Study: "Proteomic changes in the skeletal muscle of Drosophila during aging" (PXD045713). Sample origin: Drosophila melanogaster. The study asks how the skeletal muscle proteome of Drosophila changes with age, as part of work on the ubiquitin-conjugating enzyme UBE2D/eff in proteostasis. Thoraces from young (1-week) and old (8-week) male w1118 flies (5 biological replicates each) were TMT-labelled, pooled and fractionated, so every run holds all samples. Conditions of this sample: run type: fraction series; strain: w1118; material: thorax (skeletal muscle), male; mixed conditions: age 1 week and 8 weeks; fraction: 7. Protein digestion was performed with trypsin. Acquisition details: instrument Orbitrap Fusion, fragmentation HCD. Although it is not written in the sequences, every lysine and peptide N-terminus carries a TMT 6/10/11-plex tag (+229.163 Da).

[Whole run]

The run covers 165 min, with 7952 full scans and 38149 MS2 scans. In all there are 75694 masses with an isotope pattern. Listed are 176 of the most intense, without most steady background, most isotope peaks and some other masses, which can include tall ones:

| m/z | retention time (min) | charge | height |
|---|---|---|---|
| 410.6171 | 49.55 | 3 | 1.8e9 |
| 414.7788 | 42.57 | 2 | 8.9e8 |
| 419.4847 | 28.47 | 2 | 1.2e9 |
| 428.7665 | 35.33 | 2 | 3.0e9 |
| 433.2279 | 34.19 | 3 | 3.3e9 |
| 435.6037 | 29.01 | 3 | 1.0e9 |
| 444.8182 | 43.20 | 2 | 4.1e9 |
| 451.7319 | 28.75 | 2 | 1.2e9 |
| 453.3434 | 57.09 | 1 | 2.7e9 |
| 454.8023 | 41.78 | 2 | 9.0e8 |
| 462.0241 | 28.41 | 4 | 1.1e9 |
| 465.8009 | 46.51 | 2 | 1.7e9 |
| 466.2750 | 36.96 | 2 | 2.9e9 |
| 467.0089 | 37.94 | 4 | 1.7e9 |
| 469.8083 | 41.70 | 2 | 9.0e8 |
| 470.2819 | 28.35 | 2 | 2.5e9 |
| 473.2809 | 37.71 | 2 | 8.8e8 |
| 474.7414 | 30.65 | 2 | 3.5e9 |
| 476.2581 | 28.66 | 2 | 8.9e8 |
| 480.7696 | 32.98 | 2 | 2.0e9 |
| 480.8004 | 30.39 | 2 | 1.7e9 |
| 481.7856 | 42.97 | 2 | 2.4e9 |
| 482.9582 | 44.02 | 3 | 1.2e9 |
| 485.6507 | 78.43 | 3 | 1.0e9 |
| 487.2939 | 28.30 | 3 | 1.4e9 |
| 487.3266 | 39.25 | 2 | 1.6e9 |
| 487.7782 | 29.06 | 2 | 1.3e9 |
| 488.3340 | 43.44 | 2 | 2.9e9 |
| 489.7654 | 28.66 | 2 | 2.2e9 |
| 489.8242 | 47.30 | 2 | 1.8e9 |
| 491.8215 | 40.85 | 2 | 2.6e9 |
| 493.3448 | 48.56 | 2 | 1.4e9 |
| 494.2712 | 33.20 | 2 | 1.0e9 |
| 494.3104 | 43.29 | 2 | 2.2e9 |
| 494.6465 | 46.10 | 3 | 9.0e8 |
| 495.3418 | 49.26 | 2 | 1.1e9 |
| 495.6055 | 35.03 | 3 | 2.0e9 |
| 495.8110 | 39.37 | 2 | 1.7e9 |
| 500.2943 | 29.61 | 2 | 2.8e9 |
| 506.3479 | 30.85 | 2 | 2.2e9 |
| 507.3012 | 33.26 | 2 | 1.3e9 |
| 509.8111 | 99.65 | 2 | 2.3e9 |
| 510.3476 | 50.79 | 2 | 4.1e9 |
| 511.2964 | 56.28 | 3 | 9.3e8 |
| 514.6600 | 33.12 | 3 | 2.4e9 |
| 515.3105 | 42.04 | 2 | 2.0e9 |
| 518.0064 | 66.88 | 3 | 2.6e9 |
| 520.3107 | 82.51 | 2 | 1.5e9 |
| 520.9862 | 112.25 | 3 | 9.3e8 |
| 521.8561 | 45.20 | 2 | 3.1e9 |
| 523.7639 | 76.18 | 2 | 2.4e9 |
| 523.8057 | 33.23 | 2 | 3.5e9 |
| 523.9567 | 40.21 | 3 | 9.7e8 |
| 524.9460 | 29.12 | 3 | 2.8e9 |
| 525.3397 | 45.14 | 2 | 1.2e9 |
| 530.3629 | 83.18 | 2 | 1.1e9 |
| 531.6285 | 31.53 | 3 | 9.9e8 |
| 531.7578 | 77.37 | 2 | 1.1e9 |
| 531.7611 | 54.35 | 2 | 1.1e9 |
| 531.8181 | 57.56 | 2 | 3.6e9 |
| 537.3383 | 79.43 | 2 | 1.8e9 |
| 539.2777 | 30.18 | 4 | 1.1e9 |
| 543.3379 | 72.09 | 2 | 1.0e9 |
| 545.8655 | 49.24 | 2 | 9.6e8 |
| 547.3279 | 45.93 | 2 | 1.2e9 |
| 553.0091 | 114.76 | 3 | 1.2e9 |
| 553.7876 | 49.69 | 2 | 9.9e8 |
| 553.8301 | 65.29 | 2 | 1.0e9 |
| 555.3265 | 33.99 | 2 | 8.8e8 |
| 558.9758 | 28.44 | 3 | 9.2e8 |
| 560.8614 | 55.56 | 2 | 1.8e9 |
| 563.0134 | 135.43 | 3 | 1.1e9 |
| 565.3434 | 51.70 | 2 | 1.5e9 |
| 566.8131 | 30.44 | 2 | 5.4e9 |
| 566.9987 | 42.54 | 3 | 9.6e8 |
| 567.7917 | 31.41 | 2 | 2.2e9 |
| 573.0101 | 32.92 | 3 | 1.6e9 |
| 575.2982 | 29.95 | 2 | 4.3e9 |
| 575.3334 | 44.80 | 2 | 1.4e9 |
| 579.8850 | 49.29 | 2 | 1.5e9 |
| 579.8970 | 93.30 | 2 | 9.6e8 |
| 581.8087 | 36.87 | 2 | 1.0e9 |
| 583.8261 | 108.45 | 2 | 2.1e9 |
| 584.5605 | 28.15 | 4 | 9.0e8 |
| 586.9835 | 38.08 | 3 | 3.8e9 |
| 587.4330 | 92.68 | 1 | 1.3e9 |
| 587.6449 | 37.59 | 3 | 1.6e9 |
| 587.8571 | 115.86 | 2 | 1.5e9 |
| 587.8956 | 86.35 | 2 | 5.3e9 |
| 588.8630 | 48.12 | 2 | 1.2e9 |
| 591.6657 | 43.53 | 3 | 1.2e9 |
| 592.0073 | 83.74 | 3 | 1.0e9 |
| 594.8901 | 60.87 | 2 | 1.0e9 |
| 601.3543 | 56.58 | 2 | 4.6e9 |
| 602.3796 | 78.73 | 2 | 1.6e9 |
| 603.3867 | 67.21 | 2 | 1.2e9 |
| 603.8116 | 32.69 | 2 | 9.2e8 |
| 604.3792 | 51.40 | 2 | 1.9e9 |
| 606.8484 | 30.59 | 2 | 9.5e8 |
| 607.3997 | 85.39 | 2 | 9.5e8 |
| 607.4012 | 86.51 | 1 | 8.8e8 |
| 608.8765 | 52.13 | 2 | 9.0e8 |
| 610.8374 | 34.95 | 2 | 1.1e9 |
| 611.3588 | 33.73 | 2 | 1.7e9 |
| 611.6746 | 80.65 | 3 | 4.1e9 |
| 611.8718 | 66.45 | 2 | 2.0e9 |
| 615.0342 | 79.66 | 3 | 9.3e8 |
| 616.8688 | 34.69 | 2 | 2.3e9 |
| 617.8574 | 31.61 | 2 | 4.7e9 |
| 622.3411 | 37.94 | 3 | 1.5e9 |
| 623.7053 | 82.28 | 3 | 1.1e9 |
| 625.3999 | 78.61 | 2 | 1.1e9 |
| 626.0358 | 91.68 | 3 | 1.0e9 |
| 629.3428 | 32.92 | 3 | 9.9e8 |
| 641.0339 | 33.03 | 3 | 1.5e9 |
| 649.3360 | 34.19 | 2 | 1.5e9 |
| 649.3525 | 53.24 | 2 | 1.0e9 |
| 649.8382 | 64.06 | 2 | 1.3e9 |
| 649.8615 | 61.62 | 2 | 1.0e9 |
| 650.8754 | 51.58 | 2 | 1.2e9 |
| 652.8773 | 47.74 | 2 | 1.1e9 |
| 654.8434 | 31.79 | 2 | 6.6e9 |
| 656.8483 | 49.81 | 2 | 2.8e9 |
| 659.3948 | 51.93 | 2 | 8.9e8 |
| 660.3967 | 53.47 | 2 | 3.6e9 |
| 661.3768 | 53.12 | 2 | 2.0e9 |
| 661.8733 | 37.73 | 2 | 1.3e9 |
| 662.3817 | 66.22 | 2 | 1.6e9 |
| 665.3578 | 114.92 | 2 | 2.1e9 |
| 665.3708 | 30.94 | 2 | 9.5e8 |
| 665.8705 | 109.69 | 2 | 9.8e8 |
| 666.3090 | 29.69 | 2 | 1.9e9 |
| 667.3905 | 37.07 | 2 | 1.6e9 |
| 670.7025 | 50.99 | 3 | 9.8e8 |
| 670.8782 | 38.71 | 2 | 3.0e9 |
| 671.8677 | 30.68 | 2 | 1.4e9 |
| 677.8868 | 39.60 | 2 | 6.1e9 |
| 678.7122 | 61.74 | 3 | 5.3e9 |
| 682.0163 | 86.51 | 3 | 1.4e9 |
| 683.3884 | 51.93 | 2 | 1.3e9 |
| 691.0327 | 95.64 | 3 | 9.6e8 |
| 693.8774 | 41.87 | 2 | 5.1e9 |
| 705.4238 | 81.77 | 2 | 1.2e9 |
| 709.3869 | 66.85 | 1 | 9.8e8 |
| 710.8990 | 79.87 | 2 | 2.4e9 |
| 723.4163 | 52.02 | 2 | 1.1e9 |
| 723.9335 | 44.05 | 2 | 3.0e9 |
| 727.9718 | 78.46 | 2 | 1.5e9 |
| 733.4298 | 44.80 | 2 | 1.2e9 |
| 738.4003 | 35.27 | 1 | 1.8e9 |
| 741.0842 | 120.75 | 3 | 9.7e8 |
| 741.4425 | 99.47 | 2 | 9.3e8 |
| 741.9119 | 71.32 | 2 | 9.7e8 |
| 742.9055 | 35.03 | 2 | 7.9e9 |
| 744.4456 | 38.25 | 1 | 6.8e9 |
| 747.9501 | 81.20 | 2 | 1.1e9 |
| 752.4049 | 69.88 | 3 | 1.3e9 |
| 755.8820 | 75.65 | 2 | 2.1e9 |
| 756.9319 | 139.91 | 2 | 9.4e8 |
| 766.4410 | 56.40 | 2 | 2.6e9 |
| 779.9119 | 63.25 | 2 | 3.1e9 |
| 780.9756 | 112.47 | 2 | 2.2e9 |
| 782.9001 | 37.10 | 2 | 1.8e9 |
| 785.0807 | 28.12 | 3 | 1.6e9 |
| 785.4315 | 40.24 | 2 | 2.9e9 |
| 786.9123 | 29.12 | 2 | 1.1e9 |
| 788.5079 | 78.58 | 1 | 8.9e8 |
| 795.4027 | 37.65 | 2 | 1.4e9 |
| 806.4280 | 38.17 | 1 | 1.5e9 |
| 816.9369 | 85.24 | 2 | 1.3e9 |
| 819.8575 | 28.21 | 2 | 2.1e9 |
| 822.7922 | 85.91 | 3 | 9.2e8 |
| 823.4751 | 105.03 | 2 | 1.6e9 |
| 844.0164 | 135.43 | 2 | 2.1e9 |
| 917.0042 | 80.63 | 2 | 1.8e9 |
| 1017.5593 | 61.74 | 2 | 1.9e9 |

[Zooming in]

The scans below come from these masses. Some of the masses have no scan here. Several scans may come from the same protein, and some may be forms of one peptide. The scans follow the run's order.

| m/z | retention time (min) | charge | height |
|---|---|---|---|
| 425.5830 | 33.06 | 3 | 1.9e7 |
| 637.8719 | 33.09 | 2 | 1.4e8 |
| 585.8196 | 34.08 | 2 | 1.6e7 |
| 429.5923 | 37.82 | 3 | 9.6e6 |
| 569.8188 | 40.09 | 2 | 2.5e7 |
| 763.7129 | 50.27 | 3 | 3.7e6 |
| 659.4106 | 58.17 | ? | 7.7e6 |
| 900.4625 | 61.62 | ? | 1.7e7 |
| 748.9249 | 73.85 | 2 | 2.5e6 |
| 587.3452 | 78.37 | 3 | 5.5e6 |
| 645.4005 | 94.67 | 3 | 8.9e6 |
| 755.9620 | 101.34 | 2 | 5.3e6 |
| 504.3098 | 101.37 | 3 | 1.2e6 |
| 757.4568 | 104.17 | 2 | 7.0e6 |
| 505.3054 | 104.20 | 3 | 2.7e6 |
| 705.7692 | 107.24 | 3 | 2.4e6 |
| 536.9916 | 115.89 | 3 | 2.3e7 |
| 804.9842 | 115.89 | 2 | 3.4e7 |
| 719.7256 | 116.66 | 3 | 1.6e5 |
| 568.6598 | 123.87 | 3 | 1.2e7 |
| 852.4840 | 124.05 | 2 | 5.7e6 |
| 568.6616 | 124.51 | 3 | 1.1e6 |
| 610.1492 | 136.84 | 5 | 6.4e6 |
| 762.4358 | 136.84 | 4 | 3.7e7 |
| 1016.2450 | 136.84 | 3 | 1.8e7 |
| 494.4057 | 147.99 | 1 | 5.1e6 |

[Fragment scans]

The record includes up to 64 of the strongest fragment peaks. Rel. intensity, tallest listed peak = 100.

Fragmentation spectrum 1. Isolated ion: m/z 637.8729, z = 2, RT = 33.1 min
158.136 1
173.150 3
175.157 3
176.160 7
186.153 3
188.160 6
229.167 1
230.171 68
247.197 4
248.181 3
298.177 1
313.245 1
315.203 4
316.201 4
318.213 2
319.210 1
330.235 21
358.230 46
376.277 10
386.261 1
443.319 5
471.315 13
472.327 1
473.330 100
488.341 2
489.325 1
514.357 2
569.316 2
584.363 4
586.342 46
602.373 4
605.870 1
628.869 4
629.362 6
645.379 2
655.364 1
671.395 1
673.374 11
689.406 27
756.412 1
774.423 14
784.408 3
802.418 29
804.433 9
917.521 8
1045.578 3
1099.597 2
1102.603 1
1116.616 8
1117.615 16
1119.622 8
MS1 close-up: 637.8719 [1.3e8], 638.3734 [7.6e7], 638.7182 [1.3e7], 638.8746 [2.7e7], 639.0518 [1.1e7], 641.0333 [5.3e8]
Fragment ions: 230.171 intact tag; 330.235 a1; 358.230 b1; 376.277 y1; 443.319 a2; 471.315 b2; 473.330 y2; 569.316 b3-NH3; 584.363 y3-H2O; 586.342 b3; 602.373 y3; 628.869 parent-H2O 2+; 629.362 parent-NH3 2+; 645.379 a4; 655.364 b4-H2O; 671.395 y4-H2O; 673.374 b4; 689.406 y4; 774.423 a5; 784.408 b5-H2O; 802.418 b5; 804.433 y5; 917.521 y6
Match: QLDSEPK, probability 99%
From: Tequila, isoform G (teq, Q9VSU2)

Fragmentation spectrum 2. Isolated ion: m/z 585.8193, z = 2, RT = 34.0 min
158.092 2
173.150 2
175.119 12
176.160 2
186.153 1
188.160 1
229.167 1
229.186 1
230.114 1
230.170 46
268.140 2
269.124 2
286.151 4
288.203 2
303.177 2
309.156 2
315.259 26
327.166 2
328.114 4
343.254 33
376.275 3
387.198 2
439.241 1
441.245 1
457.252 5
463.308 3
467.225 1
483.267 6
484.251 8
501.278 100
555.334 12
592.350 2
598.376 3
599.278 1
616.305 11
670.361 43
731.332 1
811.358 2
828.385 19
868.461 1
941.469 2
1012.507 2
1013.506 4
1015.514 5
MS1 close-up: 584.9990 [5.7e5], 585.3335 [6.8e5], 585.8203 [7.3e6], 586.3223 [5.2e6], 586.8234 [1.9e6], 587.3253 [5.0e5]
Fragment ions: 158.092 y1-NH3; 175.119 y1; 230.114 internal-TQ; 230.170 intact tag; 286.151 y2-NH3; 303.177 y2; 309.156 internal-PTQ-H2O; 315.259 a1; 327.166 internal-PTQ; 328.114 internal-PDD; 343.254 b1; 387.198 y3-NH3; 483.267 y4-H2O; 484.251 y4-NH3; 501.278 y4; 555.334 b3; 599.278 y5-NH3; 616.305 y5; 670.361 b4; 731.332 y6; 811.358 y7-NH3; 828.385 y7; 868.461 b6
Match: IPDDPTQR, probability 99%
From: Proteasome-associated protein ECM29 homolog (CG8858, Q9V677)

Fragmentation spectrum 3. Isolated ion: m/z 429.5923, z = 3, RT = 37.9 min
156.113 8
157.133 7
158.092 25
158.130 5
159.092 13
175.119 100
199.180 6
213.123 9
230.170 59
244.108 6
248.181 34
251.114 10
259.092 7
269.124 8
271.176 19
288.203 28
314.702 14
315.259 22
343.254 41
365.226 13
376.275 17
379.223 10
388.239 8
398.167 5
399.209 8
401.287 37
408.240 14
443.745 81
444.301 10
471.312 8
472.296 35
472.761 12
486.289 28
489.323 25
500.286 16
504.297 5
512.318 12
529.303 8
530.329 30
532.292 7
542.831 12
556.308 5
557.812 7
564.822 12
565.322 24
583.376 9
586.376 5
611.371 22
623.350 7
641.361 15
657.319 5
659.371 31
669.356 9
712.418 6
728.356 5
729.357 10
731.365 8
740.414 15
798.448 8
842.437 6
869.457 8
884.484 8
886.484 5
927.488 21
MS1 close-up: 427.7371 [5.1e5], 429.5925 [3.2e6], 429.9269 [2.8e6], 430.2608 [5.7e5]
Fragment ions: 158.092 y1-NH3; 175.119 y1; 230.170 intact tag; 259.092 internal-EE; 271.176 y2-NH3; 288.203 y2; 314.702 b3 2+; 315.259 a1; 343.254 b1; 379.223 b4 2+; 401.287 y3; 408.240 y6 2+; 443.745 b5 2+; 444.301 a2; 472.296 b2; 472.761 y7 2+; 500.286 b6 2+; 512.318 y4-H2O; 530.329 y4; 611.371 b3-NH3; 641.361 y5-H2O; 659.371 y5; 740.414 b4-NH3; 798.448 y6-NH3; 869.457 b5-NH3; 886.484 b5; 927.488 y7-NH3
Match: IEREELLR, probability 99%
From: Golgi SNAP receptor complex member 1 (Gos28, Q9VE50)

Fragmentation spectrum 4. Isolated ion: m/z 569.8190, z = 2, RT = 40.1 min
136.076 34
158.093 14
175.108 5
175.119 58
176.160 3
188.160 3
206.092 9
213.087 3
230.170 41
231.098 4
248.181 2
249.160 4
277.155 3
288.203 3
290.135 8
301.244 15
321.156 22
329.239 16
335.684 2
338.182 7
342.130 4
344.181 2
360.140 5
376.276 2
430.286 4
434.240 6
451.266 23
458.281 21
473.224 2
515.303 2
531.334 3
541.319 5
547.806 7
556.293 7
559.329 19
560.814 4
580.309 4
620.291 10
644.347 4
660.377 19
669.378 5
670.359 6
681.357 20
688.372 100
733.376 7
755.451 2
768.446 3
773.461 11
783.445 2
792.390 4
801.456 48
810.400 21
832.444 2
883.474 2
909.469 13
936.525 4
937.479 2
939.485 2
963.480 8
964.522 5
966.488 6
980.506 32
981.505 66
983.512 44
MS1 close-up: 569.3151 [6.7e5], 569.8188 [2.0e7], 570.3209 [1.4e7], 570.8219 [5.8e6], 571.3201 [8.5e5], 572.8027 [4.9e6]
Fragment ions: 136.076 Y immonium; 158.093 y1-NH3; 175.119 y1; 213.087 internal-ET-H2O; 230.170 intact tag; 231.098 internal-ET; 249.160 internal-LY-CO; 277.155 internal-LY; 301.244 a1; 321.156 y2-NH3; 329.239 b1; 338.182 y2; 342.130 internal-ETE-H2O; 344.181 internal-TEL; 360.140 internal-ETE; 430.286 a2; 434.240 y3-NH3; 451.266 y3; 458.281 b2; 473.224 internal-ETEL; 531.334 a3; 541.319 b3-H2O; 559.329 b3; 560.814 parent-H2O 2+; 580.309 y4; 660.377 a4; 670.359 b4-H2O; 681.357 y5; 688.372 b4; 773.461 a5; 783.445 b5-H2O; 792.390 y6-H2O; 801.456 b5; 810.400 y6; 936.525 a6; 964.522 b6
Match: VETELYR, probability 99%
From: beta-mannosidase (beta-Man, Q9VMY5)

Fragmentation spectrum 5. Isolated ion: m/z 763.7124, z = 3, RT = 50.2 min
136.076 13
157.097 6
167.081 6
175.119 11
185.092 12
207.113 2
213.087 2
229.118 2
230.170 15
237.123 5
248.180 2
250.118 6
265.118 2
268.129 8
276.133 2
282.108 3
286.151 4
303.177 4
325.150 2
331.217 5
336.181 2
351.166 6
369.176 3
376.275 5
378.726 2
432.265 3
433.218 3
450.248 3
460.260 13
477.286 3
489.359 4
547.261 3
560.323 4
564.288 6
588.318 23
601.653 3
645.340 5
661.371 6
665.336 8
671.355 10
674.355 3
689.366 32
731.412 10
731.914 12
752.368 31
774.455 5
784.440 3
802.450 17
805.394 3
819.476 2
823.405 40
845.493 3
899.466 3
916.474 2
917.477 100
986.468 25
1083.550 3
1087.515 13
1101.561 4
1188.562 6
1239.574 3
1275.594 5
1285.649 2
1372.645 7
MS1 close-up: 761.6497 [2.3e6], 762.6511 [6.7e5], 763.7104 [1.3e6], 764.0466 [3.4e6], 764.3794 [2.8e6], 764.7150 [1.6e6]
Fragment ions: 136.076 Y immonium; 157.097 internal-PS-CO; 167.081 internal-PS-H2O; 175.119 y1; 185.092 internal-PS; 213.087 internal-DP; 229.118 internal-LD; 230.170 intact tag; 237.123 internal-TY-CO; 265.118 internal-TY; 276.133 internal-FQ; 286.151 y2-NH3; 303.177 y2; 331.217 b1; 432.265 a2; 433.218 y3-NH3; 450.248 y3; 460.260 b2; 547.261 y4-NH3; 560.323 a3; 564.288 y4; 588.318 b3; 661.371 a4; 665.336 y5; 671.355 b4-H2O; 689.366 b4; 752.368 y6; 774.455 a5; 784.440 b5-H2O; 802.450 b5; 805.394 y7-H2O; 823.405 y7; 899.466 b6-H2O; 917.477 b6; 986.468 y8; 1083.550 b8-H2O; 1087.515 y9; 1101.561 b8; 1188.562 y10; 1275.594 y11; 1285.649 b10-H2O; 1372.645 y12
Match: TEQTLDPSTTYASTNFQR, probability 99%
From: Tequila, isoform G (teq, Q9VSU2)

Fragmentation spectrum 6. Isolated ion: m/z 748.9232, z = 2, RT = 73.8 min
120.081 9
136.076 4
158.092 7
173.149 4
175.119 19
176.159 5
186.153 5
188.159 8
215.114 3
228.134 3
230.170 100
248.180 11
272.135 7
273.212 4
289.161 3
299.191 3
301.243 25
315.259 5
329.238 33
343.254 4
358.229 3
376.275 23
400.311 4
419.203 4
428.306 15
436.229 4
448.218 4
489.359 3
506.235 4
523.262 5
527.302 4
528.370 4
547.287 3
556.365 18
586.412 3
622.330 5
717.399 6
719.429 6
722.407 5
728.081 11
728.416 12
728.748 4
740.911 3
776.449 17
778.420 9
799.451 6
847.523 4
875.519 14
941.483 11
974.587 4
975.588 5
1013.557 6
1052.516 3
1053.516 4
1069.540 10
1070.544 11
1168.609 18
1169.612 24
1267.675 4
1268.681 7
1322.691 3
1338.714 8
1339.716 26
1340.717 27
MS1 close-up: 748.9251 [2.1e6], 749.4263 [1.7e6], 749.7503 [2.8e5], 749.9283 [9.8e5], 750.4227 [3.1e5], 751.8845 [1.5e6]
Fragment ions: 120.081 F immonium; 136.076 Y immonium; 158.092 y1-NH3; 175.119 y1; 215.114 y2-NH3; 228.134 internal-VQ; 230.170 intact tag; 272.135 y3-NH3; 289.161 y3; 301.243 a1; 329.238 b1; 400.311 a2; 419.203 y4-NH3; 428.306 b2; 436.229 y4; 448.218 internal-VQYG; 506.235 y5-NH3; 523.262 y5; 528.370 a3; 556.365 b3; 622.330 y6; 719.429 b4; 776.449 b5; 778.420 y8; 847.523 a6; 875.519 b6; 941.483 y9; 974.587 b7; 975.588 b7 isotope; 1052.516 y10-NH3; 1053.516 y10-NH3 isotope; 1069.540 y10; 1070.544 y10 isotope; 1168.609 y11; 1169.612 y11 isotope
Match: VVQYGVVSFGGR, probability 99%
From: CLIP domain-containing serine protease (CG5909, Q8MQY4)

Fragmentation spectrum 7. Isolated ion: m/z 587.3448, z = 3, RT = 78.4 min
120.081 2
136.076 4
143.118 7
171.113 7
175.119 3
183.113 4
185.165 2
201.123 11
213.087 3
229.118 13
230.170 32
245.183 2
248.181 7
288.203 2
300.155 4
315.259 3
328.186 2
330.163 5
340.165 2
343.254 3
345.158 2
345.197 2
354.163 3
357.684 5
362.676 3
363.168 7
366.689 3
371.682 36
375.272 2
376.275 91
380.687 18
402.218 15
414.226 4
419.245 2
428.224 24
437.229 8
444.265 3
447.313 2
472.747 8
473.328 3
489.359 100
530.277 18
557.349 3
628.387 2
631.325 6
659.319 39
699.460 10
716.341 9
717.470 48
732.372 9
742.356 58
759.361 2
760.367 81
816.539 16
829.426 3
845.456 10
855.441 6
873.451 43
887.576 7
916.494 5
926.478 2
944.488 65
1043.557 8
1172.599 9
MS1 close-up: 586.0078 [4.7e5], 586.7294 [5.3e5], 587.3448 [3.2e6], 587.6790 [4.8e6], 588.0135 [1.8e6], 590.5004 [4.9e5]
Fragment ions: 143.118 internal-AV-CO; 171.113 internal-AV; 201.123 internal-VE-CO; 229.118 internal-VE; 230.170 intact tag; 245.183 y2 2+; 300.155 internal-AVE; 328.186 internal-VEV; 376.275 y1; 402.218 b2; 489.359 y2; 530.277 b3; 631.325 a4; 659.319 b4; 699.460 y4-H2O; 717.470 y4; 732.372 a5; 742.356 b5-H2O; 760.367 b5; 816.539 y5; 845.456 a6; 855.441 b6-H2O; 873.451 b6; 887.576 y6; 916.494 a7; 926.478 b7-H2O; 944.488 b7; 1043.557 b8; 1172.599 b9
Match: GDQETLAVEVIK, probability 99%
From: SD06908p (Q8T3T8)

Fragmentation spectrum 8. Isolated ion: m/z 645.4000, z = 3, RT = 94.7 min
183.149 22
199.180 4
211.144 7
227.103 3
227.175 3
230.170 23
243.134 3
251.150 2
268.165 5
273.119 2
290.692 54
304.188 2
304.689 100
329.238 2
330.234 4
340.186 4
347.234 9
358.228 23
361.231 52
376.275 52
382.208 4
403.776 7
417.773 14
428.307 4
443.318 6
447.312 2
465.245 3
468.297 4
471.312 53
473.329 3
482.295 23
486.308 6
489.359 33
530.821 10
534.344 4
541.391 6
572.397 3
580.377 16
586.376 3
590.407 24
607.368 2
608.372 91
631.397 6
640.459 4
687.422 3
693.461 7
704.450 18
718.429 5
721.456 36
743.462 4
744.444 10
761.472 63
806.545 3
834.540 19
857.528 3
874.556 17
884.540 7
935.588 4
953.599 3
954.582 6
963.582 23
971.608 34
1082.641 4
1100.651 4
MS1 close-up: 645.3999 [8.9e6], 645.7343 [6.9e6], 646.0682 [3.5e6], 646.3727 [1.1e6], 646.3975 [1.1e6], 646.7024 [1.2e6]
Fragment ions: 183.149 internal-PL-CO; 199.180 internal-LL-CO; 211.144 internal-PL; 227.103 internal-EP; 227.175 internal-LL; 230.170 intact tag; 243.134 internal-LE; 251.150 internal-LH; 268.165 internal-PLG; 273.119 internal-GNT; 304.689 b3 2+; 330.234 a1; 340.186 internal-LEP; 358.228 b1; 361.231 b4 2+; 376.275 y1; 382.208 internal-PLGN; 417.773 b5 2+; 443.318 a2; 471.312 b2; 482.295 b6 2+; 486.308 y7 2+; 489.359 y2; 530.821 b7 2+; 572.397 y3-H2O; 580.377 a3; 590.407 y3; 607.368 y9 2+; 608.372 b3; 687.422 y4-NH3; 693.461 a4; 704.450 y4; 721.456 b4; 743.462 y5-H2O; 744.444 y5-NH3; 761.472 y5; 806.545 a5; 834.540 b5; 857.528 y6-NH3; 874.556 y6; 935.588 a6; 953.599 y7-H2O; 954.582 y7-NH3; 963.582 b6; 971.608 y7; 1082.641 y8-H2O; 1100.651 y8
Match: QLHLLEPLGNTLK, probability 99%
From: Proteasome-associated protein ECM29 homolog (CG8858, Q9V677)

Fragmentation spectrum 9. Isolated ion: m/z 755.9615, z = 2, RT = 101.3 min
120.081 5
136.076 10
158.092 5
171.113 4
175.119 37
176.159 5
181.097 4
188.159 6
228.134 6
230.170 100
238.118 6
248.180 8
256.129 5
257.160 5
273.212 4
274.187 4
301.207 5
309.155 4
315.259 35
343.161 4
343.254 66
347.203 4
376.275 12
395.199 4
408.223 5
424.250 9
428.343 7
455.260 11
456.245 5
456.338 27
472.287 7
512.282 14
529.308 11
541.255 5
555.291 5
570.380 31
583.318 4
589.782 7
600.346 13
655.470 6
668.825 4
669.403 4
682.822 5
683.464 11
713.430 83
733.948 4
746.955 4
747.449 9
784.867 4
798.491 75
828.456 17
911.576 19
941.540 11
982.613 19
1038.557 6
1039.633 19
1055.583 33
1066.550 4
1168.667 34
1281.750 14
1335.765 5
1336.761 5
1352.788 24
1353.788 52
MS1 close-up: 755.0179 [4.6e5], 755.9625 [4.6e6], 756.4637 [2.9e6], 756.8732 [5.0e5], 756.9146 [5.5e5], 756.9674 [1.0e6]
Fragment ions: 158.092 y1-NH3; 175.119 y1; 228.134 internal-IN; 230.170 intact tag; 238.118 internal-GPT-H2O; 256.129 internal-GPT; 257.160 y2-NH3; 274.187 y2; 315.259 a1; 343.161 internal-NID; 343.254 b1; 428.343 a2; 455.260 y4-NH3; 456.245 internal-INID; 456.338 b2; 472.287 y4; 512.282 y5-NH3; 529.308 y5; 570.380 b3; 583.318 y6-NH3; 600.346 y6; 655.470 a4; 683.464 b4; 713.430 y7; 746.955 parent-H2O 2+; 747.449 parent-NH3 2+; 798.491 b5; 828.456 y8; 911.576 b6; 941.540 y9; 982.613 b7; 1038.557 y10-NH3; 1039.633 b8; 1055.583 y10; 1168.667 y11
Match: LINIDIAGPTVR, probability 99%
From: Probable serine hydrolase (kraken, O18391)

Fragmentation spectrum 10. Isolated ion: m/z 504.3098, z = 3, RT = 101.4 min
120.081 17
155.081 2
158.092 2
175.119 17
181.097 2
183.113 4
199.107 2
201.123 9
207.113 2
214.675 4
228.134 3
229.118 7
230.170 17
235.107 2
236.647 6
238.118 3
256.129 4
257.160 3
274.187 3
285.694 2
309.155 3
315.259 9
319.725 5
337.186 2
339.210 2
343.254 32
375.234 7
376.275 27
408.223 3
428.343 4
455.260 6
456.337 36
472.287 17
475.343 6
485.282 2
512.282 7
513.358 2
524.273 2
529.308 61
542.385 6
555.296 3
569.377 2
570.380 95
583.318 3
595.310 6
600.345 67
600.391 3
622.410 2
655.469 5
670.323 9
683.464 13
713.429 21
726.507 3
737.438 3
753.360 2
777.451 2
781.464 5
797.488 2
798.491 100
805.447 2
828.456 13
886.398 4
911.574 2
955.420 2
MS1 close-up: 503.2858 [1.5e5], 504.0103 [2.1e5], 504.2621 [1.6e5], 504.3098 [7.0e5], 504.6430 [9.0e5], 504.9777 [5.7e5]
The same neutral mass as scan 9, at another charge and at about the same time. Shared peaks include that scan's b6, y1, y2, y4, y5, y6, y7 and y8.
Fragment ions: 155.081 internal-GP; 158.092 y1-NH3; 175.119 y1; 181.097 internal-PT-H2O; 183.113 internal-TV-H2O; 199.107 internal-PT; 201.123 internal-TV; 228.134 y4-NH3 2+; 229.118 internal-ID; 230.170 intact tag; 236.647 y4 2+; 238.118 internal-GPT-H2O; 256.129 internal-GPT; 257.160 y2-NH3; 274.187 y2; 315.259 a1; 343.254 b1; 375.234 y3; 428.343 a2; 455.260 y4-NH3; 456.337 b2; 472.287 y4; 512.282 y5-NH3; 529.308 y5; 542.385 a3; 570.380 b3; 583.318 y6-NH3; 600.345 y6; 655.469 a4; 683.464 b4; 713.429 y7; 781.464 b5-NH3; 798.491 b5; 828.456 y8; 911.574 b6
Match: LINIDIAGPTVR, probability 99%
From: Probable serine hydrolase (kraken, O18391)

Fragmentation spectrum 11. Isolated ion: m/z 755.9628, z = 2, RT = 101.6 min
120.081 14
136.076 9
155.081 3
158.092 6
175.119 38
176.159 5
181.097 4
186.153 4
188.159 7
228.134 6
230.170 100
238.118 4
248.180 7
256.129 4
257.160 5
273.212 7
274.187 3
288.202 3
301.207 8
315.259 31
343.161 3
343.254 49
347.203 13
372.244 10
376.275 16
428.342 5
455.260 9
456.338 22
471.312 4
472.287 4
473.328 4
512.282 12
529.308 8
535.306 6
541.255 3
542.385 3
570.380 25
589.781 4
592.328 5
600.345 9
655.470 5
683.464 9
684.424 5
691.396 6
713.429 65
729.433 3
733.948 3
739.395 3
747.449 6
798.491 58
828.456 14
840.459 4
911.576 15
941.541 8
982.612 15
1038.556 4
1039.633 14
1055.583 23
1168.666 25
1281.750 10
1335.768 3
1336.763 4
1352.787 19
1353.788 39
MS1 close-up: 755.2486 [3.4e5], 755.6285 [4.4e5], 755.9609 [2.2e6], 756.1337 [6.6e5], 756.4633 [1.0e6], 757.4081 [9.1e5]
Same precursor as scan 9 and at about the same time. Recurring here: scan 9's y4, y5, y6, y7, y8, y9, y10 and y11.
Fragment ions: 155.081 internal-GP; 158.092 y1-NH3; 175.119 y1; 228.134 internal-IN; 230.170 intact tag; 238.118 internal-GPT-H2O; 256.129 internal-GPT; 257.160 y2-NH3; 274.187 y2; 315.259 a1; 343.161 internal-NID; 343.254 b1; 428.342 a2; 455.260 y4-NH3; 456.338 b2; 472.287 y4; 512.282 y5-NH3; 529.308 y5; 542.385 a3; 570.380 b3; 600.345 y6; 655.470 a4; 683.464 b4; 713.429 y7; 747.449 parent-NH3 2+; 798.491 b5; 828.456 y8; 911.576 b6; 941.541 y9; 982.612 b7; 1038.556 y10-NH3; 1039.633 b8; 1055.583 y10; 1168.666 y11
Match: LINIDIAGPTVR, probability 99%
From: Probable serine hydrolase (kraken, O18391)

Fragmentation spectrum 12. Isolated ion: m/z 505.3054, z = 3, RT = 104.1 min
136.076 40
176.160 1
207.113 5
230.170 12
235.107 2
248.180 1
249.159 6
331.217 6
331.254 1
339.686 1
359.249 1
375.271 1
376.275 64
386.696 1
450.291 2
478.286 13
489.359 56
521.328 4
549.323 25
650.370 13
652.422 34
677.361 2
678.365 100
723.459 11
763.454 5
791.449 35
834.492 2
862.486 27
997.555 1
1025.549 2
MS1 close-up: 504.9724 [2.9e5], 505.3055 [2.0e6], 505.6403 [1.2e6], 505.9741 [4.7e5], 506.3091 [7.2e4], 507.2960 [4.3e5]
Fragment ions: 136.076 Y immonium; 207.113 internal-AY-CO; 230.170 intact tag; 235.107 internal-AY; 331.217 b1; 359.249 y1-NH3; 376.275 y1; 450.291 a2; 478.286 b2; 489.359 y2; 521.328 a3; 549.323 b3; 650.370 a4; 652.422 y3; 678.365 b4; 723.459 y4; 763.454 a5; 791.449 b5; 834.492 a6; 862.486 b6; 997.555 a7; 1025.549 b7
Match: TFAELAYLK, probability 99%
From: Lysosomal enzyme receptor protein, isoform E (Lerp, A0A0B4KH68)

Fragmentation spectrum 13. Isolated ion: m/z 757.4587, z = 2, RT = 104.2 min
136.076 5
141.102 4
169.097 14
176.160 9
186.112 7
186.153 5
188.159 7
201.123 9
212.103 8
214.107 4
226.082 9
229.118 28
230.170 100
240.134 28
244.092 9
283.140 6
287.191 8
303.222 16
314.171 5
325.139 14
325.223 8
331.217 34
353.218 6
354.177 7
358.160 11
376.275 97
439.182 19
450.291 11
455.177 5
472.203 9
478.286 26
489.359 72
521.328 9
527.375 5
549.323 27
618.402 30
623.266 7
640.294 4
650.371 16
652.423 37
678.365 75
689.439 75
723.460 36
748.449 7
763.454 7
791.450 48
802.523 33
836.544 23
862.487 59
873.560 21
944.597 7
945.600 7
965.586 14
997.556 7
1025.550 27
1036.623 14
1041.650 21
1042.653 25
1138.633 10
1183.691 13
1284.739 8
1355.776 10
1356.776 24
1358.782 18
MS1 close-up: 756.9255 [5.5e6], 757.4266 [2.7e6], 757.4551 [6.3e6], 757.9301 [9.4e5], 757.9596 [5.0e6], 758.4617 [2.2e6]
Same neutral mass as scan 12, at another charge and at about the same time. Recurring here: scan 12's b4, b5, b6, b7, y1, y2, y3 and y4.
Fragment ions: 136.076 Y immonium; 230.170 intact tag; 303.222 a1; 314.171 internal-AEL; 331.217 b1; 376.275 y1; 450.291 a2; 478.286 b2; 489.359 y2; 521.328 a3; 549.323 b3; 650.371 a4; 652.423 y3; 678.365 b4; 723.460 y4; 748.449 parent-H2O 2+; 763.454 a5; 791.450 b5; 836.544 y5; 862.487 b6; 965.586 y6; 997.556 a7; 1025.550 b7; 1036.623 y7; 1138.633 b8; 1183.691 y8
Match: TFAELAYLK, probability 99%
From: Lysosomal enzyme receptor protein, isoform E (Lerp, A0A0B4KH68)

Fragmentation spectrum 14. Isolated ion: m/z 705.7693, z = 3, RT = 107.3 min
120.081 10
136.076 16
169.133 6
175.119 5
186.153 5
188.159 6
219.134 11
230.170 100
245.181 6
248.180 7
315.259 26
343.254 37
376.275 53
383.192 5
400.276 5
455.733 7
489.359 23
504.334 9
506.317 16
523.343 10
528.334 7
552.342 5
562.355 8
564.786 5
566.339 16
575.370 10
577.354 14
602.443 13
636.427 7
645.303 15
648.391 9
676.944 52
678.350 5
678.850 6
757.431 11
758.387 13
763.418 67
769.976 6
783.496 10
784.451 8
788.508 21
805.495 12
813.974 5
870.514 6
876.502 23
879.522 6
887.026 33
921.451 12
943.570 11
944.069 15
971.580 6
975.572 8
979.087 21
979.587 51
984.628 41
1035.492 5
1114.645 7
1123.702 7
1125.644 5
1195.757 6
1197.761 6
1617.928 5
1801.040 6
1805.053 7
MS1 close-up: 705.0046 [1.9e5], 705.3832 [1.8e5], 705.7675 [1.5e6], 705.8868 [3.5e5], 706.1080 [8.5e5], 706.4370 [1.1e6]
Fragment ions: 136.076 Y immonium; 230.170 intact tag; 245.181 y2 2+; 315.259 a1; 343.254 b1; 376.275 y1; 383.192 internal-PVGE; 489.359 y2; 506.317 b2; 562.355 y8-NH3 2+; 566.339 b8 2+; 577.354 b3; 602.443 y3; 648.391 b4; 676.944 y10 2+; 757.431 b12 2+; 763.418 b5; 769.976 y12 2+; 788.508 y5; 805.495 y13 2+; 813.974 b13 2+; 870.514 b14 2+; 876.502 b6; 887.026 y14 2+; 975.572 b7; 984.628 y7; 1114.645 b8-NH3; 1123.702 y8-NH3
Match: IYAADLVRPVGEIIK, probability 99%
From: Peroxisomal ATPase PEX1 (Pex1, Q9Y090)

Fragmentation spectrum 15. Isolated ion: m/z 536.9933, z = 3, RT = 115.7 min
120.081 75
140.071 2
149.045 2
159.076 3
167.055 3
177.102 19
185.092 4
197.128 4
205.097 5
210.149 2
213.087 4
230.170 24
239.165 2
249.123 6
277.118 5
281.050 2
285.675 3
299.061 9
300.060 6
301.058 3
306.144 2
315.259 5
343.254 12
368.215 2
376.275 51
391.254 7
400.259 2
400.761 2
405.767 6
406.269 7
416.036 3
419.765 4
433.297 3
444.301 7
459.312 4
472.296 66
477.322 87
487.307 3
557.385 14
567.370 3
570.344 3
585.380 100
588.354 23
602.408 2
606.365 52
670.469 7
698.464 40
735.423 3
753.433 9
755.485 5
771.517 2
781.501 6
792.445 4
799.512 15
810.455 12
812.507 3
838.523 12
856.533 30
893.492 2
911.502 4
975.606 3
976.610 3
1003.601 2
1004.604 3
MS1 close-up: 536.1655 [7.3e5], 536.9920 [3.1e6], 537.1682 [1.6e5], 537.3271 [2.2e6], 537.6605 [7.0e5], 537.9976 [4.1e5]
Fragment ions: 120.081 F immonium; 159.076 internal-TG; 177.102 internal-GF-CO; 205.097 internal-GF; 230.170 intact tag; 239.165 y2 2+; 249.123 internal-FE-CO; 277.118 internal-FE; 306.144 internal-TGF; 315.259 a1; 343.254 b1; 368.215 y4-H2O 2+; 376.275 y1; 444.301 a2; 459.312 y2-H2O; 472.296 b2; 477.322 y2; 557.385 a3; 567.370 b3-H2O; 585.380 b3; 588.354 y3-H2O; 606.365 y3; 670.469 a4; 698.464 b4; 735.423 y4-H2O; 753.433 y4; 771.517 a5; 781.501 b5-H2O; 792.445 y5-H2O; 799.512 b5; 810.455 y5; 838.523 b6-H2O; 856.533 b6; 893.492 y6-H2O; 911.502 y6; 975.606 a7; 976.610 a7 isotope; 1003.601 b7
Match: LELLTGFETK, probability 99%
From: Phospholipid scramblase (scramb2, Q9VZW1)

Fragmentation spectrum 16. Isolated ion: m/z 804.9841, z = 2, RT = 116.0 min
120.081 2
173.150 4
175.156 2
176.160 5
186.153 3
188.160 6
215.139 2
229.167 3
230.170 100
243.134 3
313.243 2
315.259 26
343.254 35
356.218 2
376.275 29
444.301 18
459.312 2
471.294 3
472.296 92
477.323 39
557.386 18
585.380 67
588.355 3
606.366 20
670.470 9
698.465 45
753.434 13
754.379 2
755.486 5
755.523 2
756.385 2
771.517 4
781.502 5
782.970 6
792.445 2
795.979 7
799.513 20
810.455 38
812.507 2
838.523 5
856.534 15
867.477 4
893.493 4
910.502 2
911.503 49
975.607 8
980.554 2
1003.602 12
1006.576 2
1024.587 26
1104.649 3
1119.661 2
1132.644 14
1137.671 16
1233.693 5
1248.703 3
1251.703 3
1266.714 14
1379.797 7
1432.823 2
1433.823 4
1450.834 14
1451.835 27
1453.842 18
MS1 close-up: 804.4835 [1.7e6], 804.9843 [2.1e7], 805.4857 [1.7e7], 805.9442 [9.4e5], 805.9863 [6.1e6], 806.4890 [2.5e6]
Same neutral mass as scan 15, at another charge and at about the same time. The peaks in common include scan 15's b6, b7, y1, y2, y3, y4, y5 and y6.
Fragment ions: 120.081 F immonium; 215.139 internal-LT; 230.170 intact tag; 243.134 internal-EL; 315.259 a1; 343.254 b1; 356.218 internal-ELL; 376.275 y1; 444.301 a2; 459.312 y2-H2O; 472.296 b2; 477.323 y2; 557.386 a3; 585.380 b3; 588.355 y3-H2O; 606.366 y3; 670.470 a4; 698.465 b4; 753.434 y4; 771.517 a5; 781.502 b5-H2O; 792.445 y5-H2O; 795.979 parent-H2O 2+; 799.513 b5; 810.455 y5; 838.523 b6-H2O; 856.534 b6; 893.493 y6-H2O; 911.503 y6; 975.607 a7; 1003.602 b7; 1006.576 y7-H2O; 1024.587 y7; 1104.649 a8; 1119.661 y8-H2O; 1132.644 b8; 1137.671 y8; 1233.693 b9; 1248.703 y9-H2O; 1266.714 y9
Match: LELLTGFETK, probability 99%
From: Phospholipid scramblase (scramb2, Q9VZW1)

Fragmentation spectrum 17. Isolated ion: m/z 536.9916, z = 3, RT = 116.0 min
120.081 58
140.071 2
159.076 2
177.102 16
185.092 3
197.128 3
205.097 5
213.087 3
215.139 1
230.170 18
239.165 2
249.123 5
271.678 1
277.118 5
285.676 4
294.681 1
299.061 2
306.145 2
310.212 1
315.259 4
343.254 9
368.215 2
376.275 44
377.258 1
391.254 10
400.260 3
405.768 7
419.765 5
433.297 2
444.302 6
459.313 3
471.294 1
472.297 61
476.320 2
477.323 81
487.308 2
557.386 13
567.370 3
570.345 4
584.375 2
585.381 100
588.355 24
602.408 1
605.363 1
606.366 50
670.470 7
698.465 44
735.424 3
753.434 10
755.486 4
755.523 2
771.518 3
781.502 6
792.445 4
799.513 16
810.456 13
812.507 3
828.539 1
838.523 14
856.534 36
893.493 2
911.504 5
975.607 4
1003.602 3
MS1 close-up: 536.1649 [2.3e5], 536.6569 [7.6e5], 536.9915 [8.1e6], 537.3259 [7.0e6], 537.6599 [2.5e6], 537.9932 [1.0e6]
The same neutral mass as scan 16, in a different charge state and at about the same time. The peaks in common include that scan's b6, b7, y1, y2, y3, y4, y5 and y6.
Fragment ions: 120.081 F immonium; 159.076 internal-TG; 177.102 internal-GF-CO; 197.128 internal-LT-H2O; 205.097 internal-GF; 215.139 internal-LT; 230.170 intact tag; 239.165 y2 2+; 249.123 internal-FE-CO; 277.118 internal-FE; 294.681 y3-H2O 2+; 306.145 internal-TGF; 315.259 a1; 343.254 b1; 368.215 y4-H2O 2+; 376.275 y1; 444.302 a2; 459.313 y2-H2O; 472.297 b2; 477.323 y2; 557.386 a3; 567.370 b3-H2O; 585.381 b3; 588.355 y3-H2O; 606.366 y3; 670.470 a4; 698.465 b4; 735.424 y4-H2O; 753.434 y4; 771.518 a5; 781.502 b5-H2O; 792.445 y5-H2O; 799.513 b5; 810.456 y5; 828.539 a6; 838.523 b6-H2O; 856.534 b6; 893.493 y6-H2O; 911.504 y6; 975.607 a7; 1003.602 b7
Match: LELLTGFETK, probability 99%
From: Phospholipid scramblase (scramb2, Q9VZW1)

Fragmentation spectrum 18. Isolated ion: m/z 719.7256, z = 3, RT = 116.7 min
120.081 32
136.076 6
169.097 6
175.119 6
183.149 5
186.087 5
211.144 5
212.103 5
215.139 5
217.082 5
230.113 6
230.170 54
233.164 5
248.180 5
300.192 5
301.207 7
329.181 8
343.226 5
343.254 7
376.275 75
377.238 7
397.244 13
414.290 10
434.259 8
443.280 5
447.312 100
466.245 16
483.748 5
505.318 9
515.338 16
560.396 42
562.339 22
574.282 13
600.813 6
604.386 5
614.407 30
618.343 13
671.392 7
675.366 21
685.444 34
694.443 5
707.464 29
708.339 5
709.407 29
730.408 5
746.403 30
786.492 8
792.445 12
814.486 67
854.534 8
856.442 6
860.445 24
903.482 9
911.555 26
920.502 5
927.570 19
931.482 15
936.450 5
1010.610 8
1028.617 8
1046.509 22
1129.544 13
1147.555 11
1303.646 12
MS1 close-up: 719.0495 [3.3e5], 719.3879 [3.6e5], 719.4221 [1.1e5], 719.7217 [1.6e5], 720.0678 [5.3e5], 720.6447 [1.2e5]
Fragment ions: 120.081 F immonium; 186.087 internal-AN; 217.082 internal-DT; 230.170 intact tag; 376.275 y1; 377.238 b1; 434.259 b2; 447.312 y2; 560.396 y3; 618.343 b4; 675.366 b5; 707.464 y4; 746.403 b6; 854.534 y5; 860.445 b7; 903.482 a8; 911.555 y6; 931.482 b8; 1046.509 b9; 1129.544 b10-H2O; 1147.555 b10; 1303.646 b12
Match: FGPSGANADTVGFFIAK, probability 90%
From: FI01826p (Nsun6, Q8IPS4)

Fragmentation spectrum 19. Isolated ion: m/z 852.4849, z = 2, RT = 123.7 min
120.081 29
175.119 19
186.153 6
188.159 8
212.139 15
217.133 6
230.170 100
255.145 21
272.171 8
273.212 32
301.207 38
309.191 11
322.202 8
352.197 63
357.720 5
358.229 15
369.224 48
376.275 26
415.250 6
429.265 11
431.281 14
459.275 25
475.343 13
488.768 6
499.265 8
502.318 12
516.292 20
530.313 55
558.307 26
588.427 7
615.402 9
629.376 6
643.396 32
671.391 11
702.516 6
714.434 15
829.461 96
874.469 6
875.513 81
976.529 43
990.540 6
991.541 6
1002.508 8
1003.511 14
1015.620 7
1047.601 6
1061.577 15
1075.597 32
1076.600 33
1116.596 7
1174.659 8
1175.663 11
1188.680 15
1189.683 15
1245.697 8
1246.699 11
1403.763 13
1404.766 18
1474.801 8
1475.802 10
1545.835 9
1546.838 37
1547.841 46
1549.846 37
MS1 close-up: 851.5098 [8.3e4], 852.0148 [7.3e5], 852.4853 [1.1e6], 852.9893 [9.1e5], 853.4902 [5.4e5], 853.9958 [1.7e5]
Fragment ions: 120.081 F immonium; 175.119 y1; 230.170 intact tag; 255.145 y2-NH3; 272.171 y2; 273.212 a1; 301.207 b1; 352.197 y3-NH3; 358.229 b2; 369.224 y3; 431.281 a3; 459.275 b3; 499.265 y4-NH3; 502.318 a4; 516.292 y4; 530.313 b4; 615.402 a5; 629.376 y5; 643.396 b5; 714.434 b6; 829.461 b7; 875.513 y7; 976.529 b8; 990.540 y8; 991.541 y8 isotope; 1047.601 a9; 1061.577 y9; 1075.597 b9; 1076.600 b9 isotope; 1174.659 y10; 1175.663 y10 isotope; 1188.680 b10; 1189.683 b10 isotope; 1245.697 y11; 1246.699 y11 isotope; 1403.763 y13; 1404.766 y13 isotope
Match: AGTAIADFVIFPPR, probability 99%
From: Homogentisate 1,2-dioxygenase (Hgd, Q9VKJ0)

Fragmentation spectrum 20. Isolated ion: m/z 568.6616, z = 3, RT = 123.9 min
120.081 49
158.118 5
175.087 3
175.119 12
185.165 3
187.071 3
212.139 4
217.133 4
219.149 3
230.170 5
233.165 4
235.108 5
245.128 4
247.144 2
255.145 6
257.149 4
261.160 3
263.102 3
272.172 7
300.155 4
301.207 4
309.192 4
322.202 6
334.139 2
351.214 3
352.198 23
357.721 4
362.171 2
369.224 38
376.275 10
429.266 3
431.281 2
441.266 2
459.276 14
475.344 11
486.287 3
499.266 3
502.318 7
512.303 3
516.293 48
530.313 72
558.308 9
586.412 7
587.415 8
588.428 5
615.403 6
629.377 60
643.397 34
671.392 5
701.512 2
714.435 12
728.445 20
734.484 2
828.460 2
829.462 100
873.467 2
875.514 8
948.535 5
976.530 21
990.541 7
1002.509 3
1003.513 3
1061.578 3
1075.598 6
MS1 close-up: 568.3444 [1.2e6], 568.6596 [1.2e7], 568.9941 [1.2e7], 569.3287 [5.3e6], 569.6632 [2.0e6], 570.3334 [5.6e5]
The same neutral mass as scan 19, in a different charge state and at about the same time. The peaks in common include that scan's y1, y2, y3, y4, y5, y7, y8 and y9.
Fragment ions: 120.081 F immonium; 175.119 y1; 187.071 internal-AD; 217.133 internal-FP-CO; 219.149 internal-FV-CO; 230.170 intact tag; 233.165 internal-IF-CO; 235.108 internal-DF-CO; 245.128 internal-FP; 247.144 internal-FV; 255.145 y2-NH3; 261.160 internal-IF; 263.102 internal-DF; 272.172 y2; 300.155 internal-IAD; 301.207 b1; 334.139 internal-ADF; 351.214 y3-H2O; 352.198 y3-NH3; 362.171 internal-DFV; 369.224 y3; 431.281 a3; 441.266 b3-H2O; 459.276 b3; 499.266 y4-NH3; 502.318 a4; 512.303 b4-H2O; 516.293 y4; 530.313 b4; 615.403 a5; 629.377 y5; 643.397 b5; 714.435 b6; 728.445 y6; 829.462 b7; 875.514 y7; 948.535 a8; 976.530 b8; 990.541 y8; 1061.578 y9; 1075.598 b9
Match: AGTAIADFVIFPPR, probability 99%
From: Homogentisate 1,2-dioxygenase (Hgd, Q9VKJ0)

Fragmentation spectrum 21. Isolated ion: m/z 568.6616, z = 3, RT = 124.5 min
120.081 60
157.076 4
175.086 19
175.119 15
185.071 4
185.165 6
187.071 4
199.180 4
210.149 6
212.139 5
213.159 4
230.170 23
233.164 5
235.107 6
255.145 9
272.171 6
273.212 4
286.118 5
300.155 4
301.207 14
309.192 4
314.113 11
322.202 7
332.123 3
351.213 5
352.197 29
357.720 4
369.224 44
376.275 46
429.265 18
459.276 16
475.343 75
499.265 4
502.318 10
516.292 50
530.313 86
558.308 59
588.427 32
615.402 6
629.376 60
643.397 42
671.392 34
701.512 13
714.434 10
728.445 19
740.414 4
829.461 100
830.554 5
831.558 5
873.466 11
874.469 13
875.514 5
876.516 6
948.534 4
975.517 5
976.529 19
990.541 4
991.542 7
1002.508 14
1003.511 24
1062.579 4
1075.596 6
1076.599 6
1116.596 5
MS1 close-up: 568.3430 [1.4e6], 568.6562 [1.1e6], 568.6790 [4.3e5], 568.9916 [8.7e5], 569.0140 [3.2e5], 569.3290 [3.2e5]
The same precursor as scan 20. Recurring here: scan 20's y1, y2, y3, y4, y5, y6, y7 and y8.
Fragment ions: 120.081 F immonium; 175.119 y1; 185.165 internal-VI-CO; 187.071 internal-AD; 213.159 internal-VI; 230.170 intact tag; 255.145 y2-NH3; 272.171 y2; 273.212 a1; 300.155 internal-IAD; 301.207 b1; 351.213 y3-H2O; 352.197 y3-NH3; 369.224 y3; 459.276 b3; 499.265 y4-NH3; 502.318 a4; 516.292 y4; 530.313 b4; 615.402 a5; 629.376 y5; 643.397 b5; 714.434 b6; 728.445 y6; 829.461 b7; 875.514 y7; 948.534 a8; 976.529 b8; 990.541 y8; 1075.596 b9; 1076.599 b9 isotope
Match: AGTAIADFVIFPPR, probability 99%
From: Homogentisate 1,2-dioxygenase (Hgd, Q9VKJ0)

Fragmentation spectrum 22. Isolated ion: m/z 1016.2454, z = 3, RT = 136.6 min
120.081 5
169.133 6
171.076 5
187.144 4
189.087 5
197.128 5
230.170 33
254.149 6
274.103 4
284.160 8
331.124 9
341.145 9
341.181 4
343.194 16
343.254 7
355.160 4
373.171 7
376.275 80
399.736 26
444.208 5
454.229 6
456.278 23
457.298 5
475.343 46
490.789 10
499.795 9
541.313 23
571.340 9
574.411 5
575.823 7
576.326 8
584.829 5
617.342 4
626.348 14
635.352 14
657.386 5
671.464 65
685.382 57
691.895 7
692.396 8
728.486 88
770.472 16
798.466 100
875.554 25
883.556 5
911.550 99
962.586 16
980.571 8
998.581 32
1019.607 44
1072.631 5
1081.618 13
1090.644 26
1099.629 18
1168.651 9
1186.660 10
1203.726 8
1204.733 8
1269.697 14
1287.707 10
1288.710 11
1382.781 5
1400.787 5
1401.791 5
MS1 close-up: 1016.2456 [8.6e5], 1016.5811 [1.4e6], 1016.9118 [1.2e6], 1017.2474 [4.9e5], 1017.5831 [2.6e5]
Fragment ions: 120.081 F immonium; 169.133 internal-PV-CO; 171.076 internal-ST-H2O; 189.087 internal-ST; 197.128 internal-PV; 230.170 intact tag; 254.149 internal-GPV; 274.103 internal-SDA; 331.124 internal-GSDA; 343.254 b1; 373.171 internal-LGSD; 376.275 y1; 457.298 b2; 475.343 y2; 571.340 b3; 574.411 y3; 657.386 a4; 671.464 y4; 685.382 b4; 728.486 y5; 770.472 a5; 798.466 b5; 875.554 y6; 883.556 a6; 911.550 b6; 962.586 y7; 980.571 b7-H2O; 998.581 b7; 1019.607 y8; 1072.631 y9-H2O; 1081.618 b8-H2O; 1090.644 y9; 1099.629 b8; 1168.651 b9-H2O; 1186.660 b9; 1203.726 y10; 1204.733 y10 isotope; 1269.697 b10-H2O; 1287.707 b10; 1288.710 b10 isotope; 1382.781 b11-H2O; 1400.787 b11; 1401.791 b11 isotope
Match: INNNIISTSTLGSDALLAGSFGPVVK, probability 99%
From: SD01848p (CPT2, Q8MQY1)

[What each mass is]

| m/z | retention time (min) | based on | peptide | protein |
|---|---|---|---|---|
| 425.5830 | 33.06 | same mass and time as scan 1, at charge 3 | QLDSEPK | teq |
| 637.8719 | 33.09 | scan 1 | QLDSEPK | teq |
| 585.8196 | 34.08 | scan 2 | IPDDPTQR | CG8858 |
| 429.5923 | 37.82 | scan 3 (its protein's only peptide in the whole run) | IEREELLR | Gos28 (rests on one peptide) |
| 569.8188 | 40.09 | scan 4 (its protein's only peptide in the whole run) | VETELYR | beta-Man (rests on one peptide) |
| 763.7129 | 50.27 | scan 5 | TEQTLDPSTTYASTNFQR | teq |
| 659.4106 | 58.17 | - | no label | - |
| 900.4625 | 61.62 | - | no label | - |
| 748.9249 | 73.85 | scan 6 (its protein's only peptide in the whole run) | VVQYGVVSFGGR | CLIP domain-containing serine protease (Q8MQY4) (rests on one peptide) |
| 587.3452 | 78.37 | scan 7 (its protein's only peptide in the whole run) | GDQETLAVEVIK | SD06908p (Q8T3T8) (rests on one peptide) |
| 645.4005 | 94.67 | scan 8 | QLHLLEPLGNTLK | CG8858 |
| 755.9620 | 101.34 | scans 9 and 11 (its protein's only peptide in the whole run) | LINIDIAGPTVR | kraken (rests on one peptide) |
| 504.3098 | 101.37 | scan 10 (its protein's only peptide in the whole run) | LINIDIAGPTVR | kraken (rests on one peptide) |
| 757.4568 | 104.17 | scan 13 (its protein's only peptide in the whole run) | TFAELAYLK | Lerp (rests on one peptide) |
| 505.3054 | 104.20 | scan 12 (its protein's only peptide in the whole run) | TFAELAYLK | Lerp (rests on one peptide) |
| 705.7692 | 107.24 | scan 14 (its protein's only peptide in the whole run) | IYAADLVRPVGEIIK | Pex1 (rests on one peptide) |
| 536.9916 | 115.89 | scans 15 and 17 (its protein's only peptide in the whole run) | LELLTGFETK | scramb2 (rests on one peptide) |
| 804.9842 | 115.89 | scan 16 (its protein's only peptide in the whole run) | LELLTGFETK | scramb2 (rests on one peptide) |
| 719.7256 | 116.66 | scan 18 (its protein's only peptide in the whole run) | FGPSGANADTVGFFIAK | Nsun6 (rests on one peptide) |
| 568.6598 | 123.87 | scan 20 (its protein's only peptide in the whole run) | AGTAIADFVIFPPR | Hgd (rests on one peptide) |
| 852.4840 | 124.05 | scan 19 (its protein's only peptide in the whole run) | AGTAIADFVIFPPR | Hgd (rests on one peptide) |
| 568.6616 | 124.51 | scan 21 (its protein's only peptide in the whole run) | AGTAIADFVIFPPR | Hgd (rests on one peptide) |
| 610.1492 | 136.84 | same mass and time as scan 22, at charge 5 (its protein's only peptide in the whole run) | INNNIISTSTLGSDALLAGSFGPVVK | CPT2 (rests on one peptide) |
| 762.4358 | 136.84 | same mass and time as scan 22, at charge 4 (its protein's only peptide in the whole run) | INNNIISTSTLGSDALLAGSFGPVVK | CPT2 (rests on one peptide) |
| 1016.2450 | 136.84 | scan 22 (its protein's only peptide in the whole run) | INNNIISTSTLGSDALLAGSFGPVVK | CPT2 (rests on one peptide) |
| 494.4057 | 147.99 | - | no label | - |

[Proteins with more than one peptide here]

- Scans 1 and 5: 2 peptides of Tequila, isoform G (teq, Q9VSU2). These scans cover residues 131-137 and 2055-2072 of its 2792 residues.
- Scans 2 and 8: 2 peptides of Proteasome-associated protein ECM29 homolog (CG8858, Q9V677). These scans cover residues 145-152 and 687-699 of its 1890 residues.